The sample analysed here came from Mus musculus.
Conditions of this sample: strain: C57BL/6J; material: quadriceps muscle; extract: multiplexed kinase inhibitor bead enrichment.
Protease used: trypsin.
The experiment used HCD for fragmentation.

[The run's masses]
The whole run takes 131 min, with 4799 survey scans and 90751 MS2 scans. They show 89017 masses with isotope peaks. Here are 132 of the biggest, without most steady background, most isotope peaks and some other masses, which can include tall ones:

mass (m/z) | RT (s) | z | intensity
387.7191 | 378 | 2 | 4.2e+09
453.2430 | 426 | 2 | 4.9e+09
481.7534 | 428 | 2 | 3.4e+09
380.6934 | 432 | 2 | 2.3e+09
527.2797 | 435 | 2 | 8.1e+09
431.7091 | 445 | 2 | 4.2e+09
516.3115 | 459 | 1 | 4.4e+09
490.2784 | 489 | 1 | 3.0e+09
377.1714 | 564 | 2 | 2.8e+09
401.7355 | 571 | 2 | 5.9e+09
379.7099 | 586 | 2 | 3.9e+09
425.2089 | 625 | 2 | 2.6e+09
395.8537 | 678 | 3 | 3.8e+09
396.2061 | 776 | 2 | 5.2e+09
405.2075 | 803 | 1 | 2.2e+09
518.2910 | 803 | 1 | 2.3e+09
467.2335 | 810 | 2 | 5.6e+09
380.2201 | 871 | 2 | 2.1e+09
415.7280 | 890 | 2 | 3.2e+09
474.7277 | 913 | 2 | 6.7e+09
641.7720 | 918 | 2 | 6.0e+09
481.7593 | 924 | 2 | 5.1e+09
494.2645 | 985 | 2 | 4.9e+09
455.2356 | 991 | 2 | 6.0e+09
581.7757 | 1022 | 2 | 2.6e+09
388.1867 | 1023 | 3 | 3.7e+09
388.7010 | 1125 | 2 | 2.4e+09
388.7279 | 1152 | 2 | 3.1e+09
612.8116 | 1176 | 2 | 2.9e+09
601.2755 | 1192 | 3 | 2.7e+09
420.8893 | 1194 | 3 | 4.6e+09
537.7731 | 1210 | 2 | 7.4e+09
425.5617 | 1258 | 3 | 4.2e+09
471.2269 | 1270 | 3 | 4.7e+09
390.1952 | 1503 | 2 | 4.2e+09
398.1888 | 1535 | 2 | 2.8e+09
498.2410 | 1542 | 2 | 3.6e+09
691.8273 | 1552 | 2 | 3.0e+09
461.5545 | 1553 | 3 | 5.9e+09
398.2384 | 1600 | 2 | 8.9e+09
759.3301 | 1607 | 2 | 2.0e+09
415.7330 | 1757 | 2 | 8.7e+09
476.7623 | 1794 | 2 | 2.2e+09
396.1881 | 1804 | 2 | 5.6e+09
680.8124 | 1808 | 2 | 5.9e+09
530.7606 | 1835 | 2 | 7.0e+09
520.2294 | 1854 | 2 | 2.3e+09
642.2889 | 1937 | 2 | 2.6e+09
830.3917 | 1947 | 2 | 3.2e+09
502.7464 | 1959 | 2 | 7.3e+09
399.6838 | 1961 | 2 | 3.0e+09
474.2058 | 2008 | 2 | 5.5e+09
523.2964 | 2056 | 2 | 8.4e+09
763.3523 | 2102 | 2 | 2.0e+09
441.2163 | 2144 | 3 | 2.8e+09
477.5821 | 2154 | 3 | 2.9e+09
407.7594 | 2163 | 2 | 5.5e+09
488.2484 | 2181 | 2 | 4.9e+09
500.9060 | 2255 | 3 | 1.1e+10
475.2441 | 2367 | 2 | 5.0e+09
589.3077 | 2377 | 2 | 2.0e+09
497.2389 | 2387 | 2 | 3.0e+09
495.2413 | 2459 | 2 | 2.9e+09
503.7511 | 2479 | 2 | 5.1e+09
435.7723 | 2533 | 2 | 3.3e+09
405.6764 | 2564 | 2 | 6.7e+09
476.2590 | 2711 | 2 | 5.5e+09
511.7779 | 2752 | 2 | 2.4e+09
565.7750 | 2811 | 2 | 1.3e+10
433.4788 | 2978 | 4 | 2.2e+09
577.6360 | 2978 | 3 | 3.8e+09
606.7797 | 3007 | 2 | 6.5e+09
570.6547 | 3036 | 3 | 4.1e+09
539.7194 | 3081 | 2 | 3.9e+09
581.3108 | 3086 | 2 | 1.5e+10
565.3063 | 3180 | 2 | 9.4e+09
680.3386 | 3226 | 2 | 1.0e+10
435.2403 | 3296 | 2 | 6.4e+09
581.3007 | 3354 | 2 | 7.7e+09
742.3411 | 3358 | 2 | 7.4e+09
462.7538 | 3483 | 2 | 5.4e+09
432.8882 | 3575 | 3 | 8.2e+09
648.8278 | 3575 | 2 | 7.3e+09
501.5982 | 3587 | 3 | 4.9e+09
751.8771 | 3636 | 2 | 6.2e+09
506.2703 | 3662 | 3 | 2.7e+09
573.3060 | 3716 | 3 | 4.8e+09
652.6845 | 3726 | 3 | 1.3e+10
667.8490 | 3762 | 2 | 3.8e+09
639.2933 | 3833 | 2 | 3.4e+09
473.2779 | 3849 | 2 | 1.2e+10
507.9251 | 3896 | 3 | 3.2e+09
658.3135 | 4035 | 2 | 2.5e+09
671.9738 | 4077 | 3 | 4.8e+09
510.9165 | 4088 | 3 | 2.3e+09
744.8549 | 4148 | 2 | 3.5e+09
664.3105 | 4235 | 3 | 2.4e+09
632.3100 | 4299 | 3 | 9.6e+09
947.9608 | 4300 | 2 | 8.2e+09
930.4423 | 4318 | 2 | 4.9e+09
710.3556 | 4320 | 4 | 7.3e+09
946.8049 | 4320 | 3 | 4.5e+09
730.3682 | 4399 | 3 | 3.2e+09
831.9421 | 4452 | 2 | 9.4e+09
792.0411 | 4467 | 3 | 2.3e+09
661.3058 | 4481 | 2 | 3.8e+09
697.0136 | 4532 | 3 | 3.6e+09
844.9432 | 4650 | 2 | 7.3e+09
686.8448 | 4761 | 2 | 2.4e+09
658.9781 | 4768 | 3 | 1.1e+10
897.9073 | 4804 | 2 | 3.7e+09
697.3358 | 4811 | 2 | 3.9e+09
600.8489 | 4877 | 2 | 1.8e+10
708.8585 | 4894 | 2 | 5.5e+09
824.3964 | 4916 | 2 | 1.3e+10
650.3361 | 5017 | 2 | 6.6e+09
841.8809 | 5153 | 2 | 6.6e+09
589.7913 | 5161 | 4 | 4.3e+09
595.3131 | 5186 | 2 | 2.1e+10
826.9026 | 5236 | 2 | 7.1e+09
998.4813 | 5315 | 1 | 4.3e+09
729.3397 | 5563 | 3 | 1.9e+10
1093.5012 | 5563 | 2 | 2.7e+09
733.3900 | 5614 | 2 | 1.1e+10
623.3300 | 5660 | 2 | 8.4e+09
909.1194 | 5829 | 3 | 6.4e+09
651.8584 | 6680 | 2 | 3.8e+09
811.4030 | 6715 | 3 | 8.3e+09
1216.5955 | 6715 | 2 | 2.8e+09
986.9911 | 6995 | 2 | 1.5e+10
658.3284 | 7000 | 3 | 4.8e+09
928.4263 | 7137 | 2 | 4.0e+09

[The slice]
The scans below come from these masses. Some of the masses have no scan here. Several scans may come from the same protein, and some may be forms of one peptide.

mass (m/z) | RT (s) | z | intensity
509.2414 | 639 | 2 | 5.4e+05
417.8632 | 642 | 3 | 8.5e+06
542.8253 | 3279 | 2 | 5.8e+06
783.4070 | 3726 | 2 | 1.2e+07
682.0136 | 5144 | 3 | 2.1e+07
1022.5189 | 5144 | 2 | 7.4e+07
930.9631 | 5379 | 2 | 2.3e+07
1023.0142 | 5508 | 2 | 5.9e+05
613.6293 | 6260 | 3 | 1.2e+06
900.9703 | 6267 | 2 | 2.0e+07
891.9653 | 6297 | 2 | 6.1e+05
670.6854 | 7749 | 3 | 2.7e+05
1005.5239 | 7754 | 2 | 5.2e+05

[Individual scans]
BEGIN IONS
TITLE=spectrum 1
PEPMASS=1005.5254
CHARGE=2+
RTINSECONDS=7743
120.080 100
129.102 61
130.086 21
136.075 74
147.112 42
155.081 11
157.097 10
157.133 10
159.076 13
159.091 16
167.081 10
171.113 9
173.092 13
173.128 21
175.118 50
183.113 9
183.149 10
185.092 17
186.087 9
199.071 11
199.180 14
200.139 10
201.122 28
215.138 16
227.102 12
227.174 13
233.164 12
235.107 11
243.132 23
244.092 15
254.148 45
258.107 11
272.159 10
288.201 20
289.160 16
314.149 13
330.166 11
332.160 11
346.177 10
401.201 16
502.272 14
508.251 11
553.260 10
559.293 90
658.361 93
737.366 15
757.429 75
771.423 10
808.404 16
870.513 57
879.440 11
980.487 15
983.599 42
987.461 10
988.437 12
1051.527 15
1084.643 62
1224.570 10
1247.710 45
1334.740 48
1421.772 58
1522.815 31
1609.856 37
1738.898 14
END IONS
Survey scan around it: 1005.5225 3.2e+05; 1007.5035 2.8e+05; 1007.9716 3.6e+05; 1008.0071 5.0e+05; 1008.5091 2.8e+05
Assignment: ASIESTSSYTLLVVGNVNR - 99%
From: Titin (Ttn, A2ASS6)
Fragment annotation: 175.118: y1, 289.160: y2, 502.272: y4, 559.293: y5, 658.361: y6, 757.429: y7, 870.513: y8, 983.599: y9, 1084.643: y10, 1247.710: y11, 1334.740: y12, 1421.772: y13, 1522.815: y14, 1609.856: y15, 1738.898: y16, 159.076: b2, 272.159: b3, 401.201: b4, 254.148: b3-H2O, 129.102: internal VG-CO, 157.097: internal VG, 173.128: internal SI-CO, 183.113: internal SI-H2O, 199.180: internal LL-CO, 201.122: internal SI, 215.138: internal TL, 227.174: internal LL, 243.132: internal IE, 330.166: internal SIE, 136.075: imm Y

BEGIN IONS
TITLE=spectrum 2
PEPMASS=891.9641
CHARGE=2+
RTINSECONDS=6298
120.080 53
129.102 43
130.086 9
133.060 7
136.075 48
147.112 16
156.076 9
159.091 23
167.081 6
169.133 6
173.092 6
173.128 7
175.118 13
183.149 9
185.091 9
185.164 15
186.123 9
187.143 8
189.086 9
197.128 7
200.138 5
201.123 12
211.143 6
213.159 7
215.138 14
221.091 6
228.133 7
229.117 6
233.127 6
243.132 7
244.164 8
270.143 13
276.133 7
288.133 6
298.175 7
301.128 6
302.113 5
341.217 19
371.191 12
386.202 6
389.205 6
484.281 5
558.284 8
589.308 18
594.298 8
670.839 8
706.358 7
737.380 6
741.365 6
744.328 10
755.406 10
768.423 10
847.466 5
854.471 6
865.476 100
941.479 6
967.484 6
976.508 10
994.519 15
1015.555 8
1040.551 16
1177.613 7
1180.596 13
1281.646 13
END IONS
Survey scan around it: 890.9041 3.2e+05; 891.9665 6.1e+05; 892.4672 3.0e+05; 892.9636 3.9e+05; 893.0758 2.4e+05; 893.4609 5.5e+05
Assignment: TSVTLTWEPPLLD(-18.01)GGSK - 60% / TSVTLTWEPPLLDGGS(-18.01)K - 25%
From: Titin (Ttn, A2ASS6)
Fragment annotation (first sequence): 147.112: y1, 558.284: y6, 768.423: y8, 865.476: y9, 994.519: y10, 1180.596: y11, 1281.646: y12, 189.086: b2, 389.205: b4, 129.102: y1-H2O, 130.086: y1-NH3, 847.466: y9-H2O, 976.508: y10-H2O, 270.143: b3-H2O, 371.191: b4-H2O, 484.281: b5-H2O, 159.091: imm W

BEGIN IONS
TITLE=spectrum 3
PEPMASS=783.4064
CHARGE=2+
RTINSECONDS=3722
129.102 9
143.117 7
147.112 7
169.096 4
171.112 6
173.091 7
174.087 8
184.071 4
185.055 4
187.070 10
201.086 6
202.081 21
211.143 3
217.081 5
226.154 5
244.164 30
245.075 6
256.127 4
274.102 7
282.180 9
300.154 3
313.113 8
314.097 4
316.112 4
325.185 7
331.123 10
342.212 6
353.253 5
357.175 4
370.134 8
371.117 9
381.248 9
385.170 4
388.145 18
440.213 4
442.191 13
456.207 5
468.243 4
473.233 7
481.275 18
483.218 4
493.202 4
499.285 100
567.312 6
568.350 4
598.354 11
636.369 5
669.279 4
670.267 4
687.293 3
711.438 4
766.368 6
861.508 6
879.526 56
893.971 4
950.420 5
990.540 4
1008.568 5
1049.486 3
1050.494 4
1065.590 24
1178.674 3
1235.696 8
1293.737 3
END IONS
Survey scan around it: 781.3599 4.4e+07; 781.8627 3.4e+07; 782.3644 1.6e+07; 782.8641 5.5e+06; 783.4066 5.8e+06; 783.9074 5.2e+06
Assignment: NSEGLGEPALVPGTPK - 99%
From: Titin (Ttn, A2ASS6)
Fragment annotation: 147.112: y1, 244.164: y2, 499.285: y5, 598.354: y6, 711.438: y7, 879.526: y9, 1008.568: y10, 1065.590: y11, 1178.674: y12, 1235.696: y13, 202.081: b2, 331.123: b3, 388.145: b4, 687.293: b7, 129.102: y1-H2O, 226.154: y2-H2O, 481.275: y5-H2O, 861.508: y9-H2O, 184.071: b2-H2O, 185.055: b2-NH3, 313.113: b3-H2O, 314.097: b3-NH3, 370.134: b4-H2O, 371.117: b4-NH3, 483.218: b5-H2O, 669.279: b7-H2O, 670.267: b7-NH3, 174.087: a2, 143.117: internal GL-CO, 169.096: internal PA, 171.112: internal GL, 187.070: internal EG, 217.081: internal SE, 256.127: internal PGT, 274.102: internal SEG, 282.180: internal PAL, 300.154: internal EGL, 357.175: internal EGLG, 381.248: internal PALV

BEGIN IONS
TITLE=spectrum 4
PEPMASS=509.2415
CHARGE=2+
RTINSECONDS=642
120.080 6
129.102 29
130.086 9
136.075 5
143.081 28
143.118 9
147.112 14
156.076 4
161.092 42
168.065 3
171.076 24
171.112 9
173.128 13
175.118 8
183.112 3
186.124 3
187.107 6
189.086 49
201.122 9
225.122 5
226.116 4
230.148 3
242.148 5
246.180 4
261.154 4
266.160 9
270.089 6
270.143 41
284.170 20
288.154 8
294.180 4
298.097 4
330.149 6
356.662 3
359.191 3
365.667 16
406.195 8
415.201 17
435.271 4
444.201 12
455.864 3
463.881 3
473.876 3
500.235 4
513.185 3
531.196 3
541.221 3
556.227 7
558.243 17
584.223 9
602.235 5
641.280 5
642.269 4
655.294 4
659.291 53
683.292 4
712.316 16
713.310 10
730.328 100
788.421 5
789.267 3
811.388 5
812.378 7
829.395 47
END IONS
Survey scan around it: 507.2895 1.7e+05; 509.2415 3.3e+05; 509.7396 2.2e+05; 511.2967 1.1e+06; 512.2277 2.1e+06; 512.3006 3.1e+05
Assignment: STVATNC(+57.02)HK - 99%
From: Titin (Ttn, A2ASS6)
Fragment annotation: 147.112: y1, 284.170: y2, 444.201: y3, 558.243: y4, 659.291: y5, 330.149: y5++, 730.328: y6, 365.667: y6++, 829.395: y7, 415.201: y7++, 189.086: b2, 288.154: b3, 359.191: b4, 129.102: y1-H2O, 130.086: y1-NH3, 266.160: y2-H2O, 541.221: y4-NH3, 641.280: y5-H2O, 642.269: y5-NH3, 712.316: y6-H2O, 356.662: y6-H2O++, 811.388: y7-H2O, 406.195: y7-H2O++, 171.076: b2-H2O, 270.143: b3-H2O, 161.092: a2, 500.235: prec-H2O++, 143.118: internal VA-CO, 171.112: internal VA, 173.128: internal TV-CO, 183.112: internal TV-H2O, 201.122: internal TV, 298.097: internal C(+57.02)H, 513.185: internal TNC(+57.02)H

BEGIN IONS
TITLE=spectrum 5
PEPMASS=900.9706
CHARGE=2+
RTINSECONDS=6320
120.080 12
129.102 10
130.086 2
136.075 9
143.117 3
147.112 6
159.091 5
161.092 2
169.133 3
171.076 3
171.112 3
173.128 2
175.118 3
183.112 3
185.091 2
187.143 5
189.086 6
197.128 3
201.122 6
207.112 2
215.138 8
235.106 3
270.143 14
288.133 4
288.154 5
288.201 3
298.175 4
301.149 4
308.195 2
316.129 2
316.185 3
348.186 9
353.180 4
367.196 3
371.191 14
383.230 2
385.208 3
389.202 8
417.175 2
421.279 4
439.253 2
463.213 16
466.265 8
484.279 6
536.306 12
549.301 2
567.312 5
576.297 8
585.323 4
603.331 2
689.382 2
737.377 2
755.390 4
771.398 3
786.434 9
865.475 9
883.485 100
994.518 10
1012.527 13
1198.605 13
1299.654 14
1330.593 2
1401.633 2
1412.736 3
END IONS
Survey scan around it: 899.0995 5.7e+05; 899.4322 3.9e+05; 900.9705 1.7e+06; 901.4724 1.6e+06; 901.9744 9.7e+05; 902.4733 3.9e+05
Assignment: TSVTLTWEPPLLDGGSK - 99%
From: Titin (Ttn, A2ASS6)
Fragment annotation: 147.112: y1, 348.186: y4, 463.213: y5, 576.297: y6, 689.382: y7, 786.434: y8, 883.485: y9, 1012.527: y10, 1198.605: y11, 1299.654: y12, 1412.736: y13, 189.086: b2, 288.154: b3, 389.202: b4, 603.331: b6, 129.102: y1-H2O, 130.086: y1-NH3, 385.208: y8-NH3++, 865.475: y9-H2O, 994.518: y10-H2O, 171.076: b2-H2O, 270.143: b3-H2O, 371.191: b4-H2O, 484.279: b5-H2O, 585.323: b6-H2O, 771.398: b7-H2O, 161.092: a2, 173.128: internal VT-CO, 183.112: internal VT-H2O, 187.143: internal TL-CO, 197.128: internal TL-H2O, 201.122: internal VT, 215.138: internal TL, 288.133: internal TW, 298.175: internal TLT-H2O, 308.195: internal PPL, 316.129: internal WE, 316.185: internal TLT, 417.175: internal TWE, 421.279: internal PPLL, 439.253: internal PLLD, 536.306: internal PPLLD, 159.091: imm W

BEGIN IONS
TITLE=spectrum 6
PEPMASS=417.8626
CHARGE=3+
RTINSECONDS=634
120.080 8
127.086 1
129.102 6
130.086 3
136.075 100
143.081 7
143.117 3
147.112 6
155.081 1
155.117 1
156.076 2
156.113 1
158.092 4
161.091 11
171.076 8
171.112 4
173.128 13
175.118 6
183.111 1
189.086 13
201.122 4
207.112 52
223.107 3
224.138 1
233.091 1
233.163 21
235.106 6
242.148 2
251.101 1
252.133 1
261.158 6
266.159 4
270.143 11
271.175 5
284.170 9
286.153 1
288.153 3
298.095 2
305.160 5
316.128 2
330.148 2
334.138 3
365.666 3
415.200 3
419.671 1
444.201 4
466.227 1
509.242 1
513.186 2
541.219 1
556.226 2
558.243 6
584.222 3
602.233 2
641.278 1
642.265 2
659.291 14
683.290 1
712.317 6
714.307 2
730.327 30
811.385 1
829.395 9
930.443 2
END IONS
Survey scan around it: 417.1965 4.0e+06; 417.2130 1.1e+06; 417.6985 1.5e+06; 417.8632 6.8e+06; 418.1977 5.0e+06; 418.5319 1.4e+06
Relative to scan 4, this peptide measures about 234.10 Da heavier. The peaks in common include scan 4's y3, y4, y5, y5++, y6, y6++, y7 and y7++.
Assignment: AYSTVATNC(+57.02)HK - 99%
From: Titin (Ttn, A2ASS6)
Fragment annotation: 147.112: y1, 284.170: y2, 444.201: y3, 558.243: y4, 659.291: y5, 330.148: y5++, 730.327: y6, 365.666: y6++, 829.395: y7, 415.200: y7++, 930.443: y8, 509.242: y9++, 235.106: b2, 129.102: y1-H2O, 130.086: y1-NH3, 266.159: y2-H2O, 541.219: y4-NH3, 641.278: y5-H2O, 642.265: y5-NH3, 712.317: y6-H2O, 811.385: y7-H2O, 207.112: a2, 143.117: internal VA-CO, 161.091: internal ST-CO, 171.076: internal ST-H2O, 171.112: internal VA, 173.128: internal TV-CO, 183.111: internal TV-H2O, 189.086: internal ST, 201.122: internal TV, 223.107: internal YS-CO, 233.091: internal YS-H2O, 251.101: internal YS, 270.143: internal STV-H2O, 288.153: internal STV, 298.095: internal C(+57.02)H, 513.186: internal TNC(+57.02)H, 136.075: imm Y

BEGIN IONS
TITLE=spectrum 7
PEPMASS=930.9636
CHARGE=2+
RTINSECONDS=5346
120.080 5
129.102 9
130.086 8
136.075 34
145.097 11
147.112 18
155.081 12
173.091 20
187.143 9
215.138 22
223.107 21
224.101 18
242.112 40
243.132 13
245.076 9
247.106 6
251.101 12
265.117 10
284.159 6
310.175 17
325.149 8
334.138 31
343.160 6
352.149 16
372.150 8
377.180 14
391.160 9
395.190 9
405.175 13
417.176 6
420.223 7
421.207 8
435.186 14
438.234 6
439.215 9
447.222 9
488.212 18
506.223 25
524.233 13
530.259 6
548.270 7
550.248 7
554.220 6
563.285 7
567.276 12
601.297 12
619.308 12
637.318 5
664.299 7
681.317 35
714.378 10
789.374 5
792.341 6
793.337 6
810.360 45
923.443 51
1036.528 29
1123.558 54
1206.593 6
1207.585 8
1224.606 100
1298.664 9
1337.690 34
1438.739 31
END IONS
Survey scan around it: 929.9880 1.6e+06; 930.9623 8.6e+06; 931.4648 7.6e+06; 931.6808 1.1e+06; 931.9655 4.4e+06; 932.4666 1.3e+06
Assignment: ATSYTITSLIENQEYK - 99%
From: Titin (Ttn, A2ASS6)
Fragment annotation: 147.112: y1, 310.175: y2, 439.215: y3, 567.276: y4, 681.317: y5, 810.360: y6, 923.443: y7, 1036.528: y8, 1123.558: y9, 1224.606: y10, 1337.690: y11, 1438.739: y12, 173.091: b2, 524.233: b5, 637.318: b6, 129.102: y1-H2O, 130.086: y1-NH3, 421.207: y3-H2O, 550.248: y4-NH3, 793.337: y6-NH3, 1206.593: y10-H2O, 1207.585: y10-NH3, 155.081: b2-H2O, 242.112: b3-H2O, 405.175: b4-H2O, 506.223: b5-H2O, 619.308: b6-H2O, 145.097: a2, 187.143: internal TI-CO, 215.138: internal TI, 223.107: internal SY-CO, 243.132: internal IE, 247.106: internal YT-H2O, 251.101: internal SY, 265.117: internal YT, 334.138: internal TSY-H2O, 352.149: internal TSY, 372.150: internal ENQ, 136.075: imm Y

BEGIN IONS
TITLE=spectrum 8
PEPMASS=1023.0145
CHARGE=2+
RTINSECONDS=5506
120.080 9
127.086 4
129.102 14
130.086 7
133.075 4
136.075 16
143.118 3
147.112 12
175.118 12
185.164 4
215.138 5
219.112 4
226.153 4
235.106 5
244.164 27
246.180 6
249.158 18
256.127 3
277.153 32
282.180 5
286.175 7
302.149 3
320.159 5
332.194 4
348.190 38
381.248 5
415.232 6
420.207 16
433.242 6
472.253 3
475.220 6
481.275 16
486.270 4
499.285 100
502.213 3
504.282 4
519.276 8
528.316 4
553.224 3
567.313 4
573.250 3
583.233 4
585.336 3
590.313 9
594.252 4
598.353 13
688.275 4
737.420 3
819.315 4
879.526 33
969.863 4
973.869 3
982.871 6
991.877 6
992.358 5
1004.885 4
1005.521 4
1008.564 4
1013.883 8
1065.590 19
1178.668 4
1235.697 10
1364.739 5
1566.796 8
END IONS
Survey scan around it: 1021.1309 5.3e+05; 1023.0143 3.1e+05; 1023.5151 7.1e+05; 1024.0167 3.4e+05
Relative to scan 3, the neutral mass is about 479.22 Da heavier. The peaks in common include scan 3's y2, y5, y6, y9, y10, y11, y12 and y13.
Assignment: IYAMN(+0.98)SEGLGEPALVPGTPK - 99%
From: Titin (Ttn, A2ASS6)
Fragment annotation: 147.112: y1, 244.164: y2, 499.285: y5, 598.353: y6, 879.526: y9, 1008.564: y10, 1065.590: y11, 1178.668: y12, 1235.697: y13, 1364.739: y14, 1566.796: y16, 277.153: b2, 348.190: b3, 594.252: b5, 129.102: y1-H2O, 130.086: y1-NH3, 226.153: y2-H2O, 481.275: y5-H2O, 249.158: a2, 235.106: internal YA, 256.127: internal PGT, 282.180: internal PAL, 381.248: internal PALV, 136.075: imm Y

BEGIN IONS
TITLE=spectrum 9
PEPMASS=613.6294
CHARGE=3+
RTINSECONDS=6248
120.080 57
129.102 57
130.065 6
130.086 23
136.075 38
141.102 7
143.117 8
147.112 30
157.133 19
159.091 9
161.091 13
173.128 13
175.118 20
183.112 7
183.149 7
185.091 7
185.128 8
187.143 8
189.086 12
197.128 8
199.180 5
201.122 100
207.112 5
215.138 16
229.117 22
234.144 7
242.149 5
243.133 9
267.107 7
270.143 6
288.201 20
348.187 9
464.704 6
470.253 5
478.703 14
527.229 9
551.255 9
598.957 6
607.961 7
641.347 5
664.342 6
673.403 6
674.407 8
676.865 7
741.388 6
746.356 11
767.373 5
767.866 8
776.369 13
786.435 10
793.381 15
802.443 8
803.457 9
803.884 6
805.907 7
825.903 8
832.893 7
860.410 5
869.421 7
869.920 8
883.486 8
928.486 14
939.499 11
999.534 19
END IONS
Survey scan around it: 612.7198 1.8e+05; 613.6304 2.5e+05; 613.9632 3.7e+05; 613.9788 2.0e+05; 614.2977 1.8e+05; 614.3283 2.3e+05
Compared with scan 5, this peptide measures about 37.94 Da heavier. The peaks in common include that scan's b2, y1, y4, y8 and y9.
Assignment: TSVTLTWEPPLLDGGSK, carrying a calcium ion in place of two protons (+37.947 Da) at an undetermined site - 90%
From: Titin (Ttn, A2ASS6)
Fragment annotation: 147.112: y1, 234.144: y2, 348.187: y4, 786.435: y8, 883.486: y9, 776.369: y14++, 825.903: y15++, 869.421: y16++, 189.086: b2, 129.102: y1-H2O, 130.086: y1-NH3, 860.410: y16-H2O++, 270.143: b3-H2O, 161.091: a2, 607.961: prec-NH3+++, 159.091: imm W, 869.920: y16++ M+1

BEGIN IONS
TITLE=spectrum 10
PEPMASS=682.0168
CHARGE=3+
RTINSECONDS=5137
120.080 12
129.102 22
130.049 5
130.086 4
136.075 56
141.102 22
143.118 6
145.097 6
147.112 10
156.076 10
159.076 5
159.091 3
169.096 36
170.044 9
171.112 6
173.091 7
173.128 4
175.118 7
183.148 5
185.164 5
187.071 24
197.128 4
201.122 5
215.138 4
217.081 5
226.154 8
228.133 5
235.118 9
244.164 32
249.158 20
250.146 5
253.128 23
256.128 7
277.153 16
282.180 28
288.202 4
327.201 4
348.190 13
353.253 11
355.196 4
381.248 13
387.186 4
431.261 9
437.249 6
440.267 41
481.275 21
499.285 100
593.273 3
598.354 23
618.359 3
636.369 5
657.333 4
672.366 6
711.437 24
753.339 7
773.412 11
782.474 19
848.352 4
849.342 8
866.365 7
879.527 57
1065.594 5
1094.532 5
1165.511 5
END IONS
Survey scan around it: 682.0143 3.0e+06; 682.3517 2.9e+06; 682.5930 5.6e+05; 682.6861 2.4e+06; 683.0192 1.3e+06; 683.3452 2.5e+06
Relative to scan 8, this peptide measures about 0.99 Da lighter. The peaks in common include scan 8's b2, b3, y1, y2, y5, y6, y9 and y11. Moved by the same mass: that scan's b5 to 593.273.
Assignment: IYAMNSEGLGEPALVPGTPK - 99%
From: Titin (Ttn, A2ASS6)
Fragment annotation: 147.112: y1, 244.164: y2, 499.285: y5, 250.146: y5++, 598.354: y6, 711.437: y7, 782.474: y8, 879.527: y9, 440.267: y9++, 1065.594: y11, 277.153: b2, 348.190: b3, 593.273: b5, 866.365: b8, 1165.511: b11, 129.102: y1-H2O, 130.086: y1-NH3, 226.154: y2-H2O, 327.201: y3-H2O, 481.275: y5-H2O, 431.261: y9-H2O++, 848.352: b8-H2O, 849.342: b8-NH3, 249.158: a2, 141.102: internal PA-CO, 143.118: internal GL-CO, 159.076: internal GT, 169.096: internal PA, 171.112: internal GL, 187.071: internal EG, 197.128: internal VP, 217.081: internal SE, 228.133: internal GLG, 256.128: internal PGT, 282.180: internal PAL, 355.196: internal VPGT, 381.248: internal PALV, 387.186: internal SEGL, 136.075: imm Y

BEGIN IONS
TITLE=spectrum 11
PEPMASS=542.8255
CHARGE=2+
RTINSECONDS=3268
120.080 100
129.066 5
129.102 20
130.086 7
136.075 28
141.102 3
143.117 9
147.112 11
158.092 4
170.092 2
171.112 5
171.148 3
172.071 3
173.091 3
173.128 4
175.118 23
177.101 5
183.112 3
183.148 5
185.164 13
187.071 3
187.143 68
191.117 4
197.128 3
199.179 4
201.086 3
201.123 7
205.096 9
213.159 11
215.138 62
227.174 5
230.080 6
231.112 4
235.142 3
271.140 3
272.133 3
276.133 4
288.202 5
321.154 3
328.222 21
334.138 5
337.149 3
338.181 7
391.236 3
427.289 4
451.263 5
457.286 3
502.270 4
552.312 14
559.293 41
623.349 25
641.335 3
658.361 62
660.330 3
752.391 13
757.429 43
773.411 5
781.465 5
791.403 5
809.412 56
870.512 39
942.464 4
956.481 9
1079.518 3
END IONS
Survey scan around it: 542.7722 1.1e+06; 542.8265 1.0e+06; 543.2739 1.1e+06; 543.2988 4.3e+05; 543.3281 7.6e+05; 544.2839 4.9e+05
Compared with scan 1, the neutral mass is about 925.40 Da lighter. Recurring here: that scan's y1, y4, y5, y6, y7 and y8.
Assignment: TLLVVGNVNR - 99%
From: Titin (Ttn, A2ASS6)
Fragment annotation: 175.118: y1, 502.270: y4, 559.293: y5, 658.361: y6, 757.429: y7, 870.512: y8, 215.138: b2, 328.222: b3, 427.289: b4, 158.092: y1-NH3, 272.133: y2-NH3, 641.335: y6-NH3, 197.128: b2-H2O, 187.143: a2, 172.071: internal GN, 185.164: internal LV-CO, 199.179: internal LL-CO, 213.159: internal LV, 227.174: internal LL, 271.140: internal VGN

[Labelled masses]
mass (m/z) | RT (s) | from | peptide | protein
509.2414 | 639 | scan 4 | STVATNC(+57.02)HK | Ttn
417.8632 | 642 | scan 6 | AYSTVATNC(+57.02)HK | Ttn
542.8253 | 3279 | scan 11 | TLLVVGNVNR | Ttn
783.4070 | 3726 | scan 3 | NSEGLGEPALVPGTPK | Ttn
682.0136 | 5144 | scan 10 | IYAMNSEGLGEPALVPGTPK | Ttn
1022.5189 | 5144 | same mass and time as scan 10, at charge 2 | IYAMNSEGLGEPALVPGTPK | Ttn
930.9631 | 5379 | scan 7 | ATSYTITSLIENQEYK | Ttn
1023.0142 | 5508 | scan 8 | IYAMN(+0.98)SEGLGEPALVPGTPK | Ttn
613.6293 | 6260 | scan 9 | TSVTLTWEPPLLDGGSK plus a calcium ion in place of two protons (+37.947 Da), site not determined | Ttn
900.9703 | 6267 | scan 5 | TSVTLTWEPPLLDGGSK | Ttn
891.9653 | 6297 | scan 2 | TSVTLTWEPPLLD(-18.01)GGSK (site uncertain) | Ttn
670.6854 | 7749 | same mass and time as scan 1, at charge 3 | ASIESTSSYTLLVVGNVNR | Ttn
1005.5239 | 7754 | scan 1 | ASIESTSSYTLLVVGNVNR | Ttn

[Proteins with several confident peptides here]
- Scans 1, 2, 3, 4, 5, 6, 7, 8, 9, 10 and 11: 8 peptides of Titin (Ttn, A2ASS6). These scans cover residues 23602-23617, 23620-23639, 23694-23712, 23755-23771 and 23786-23796 of its 35213 residues.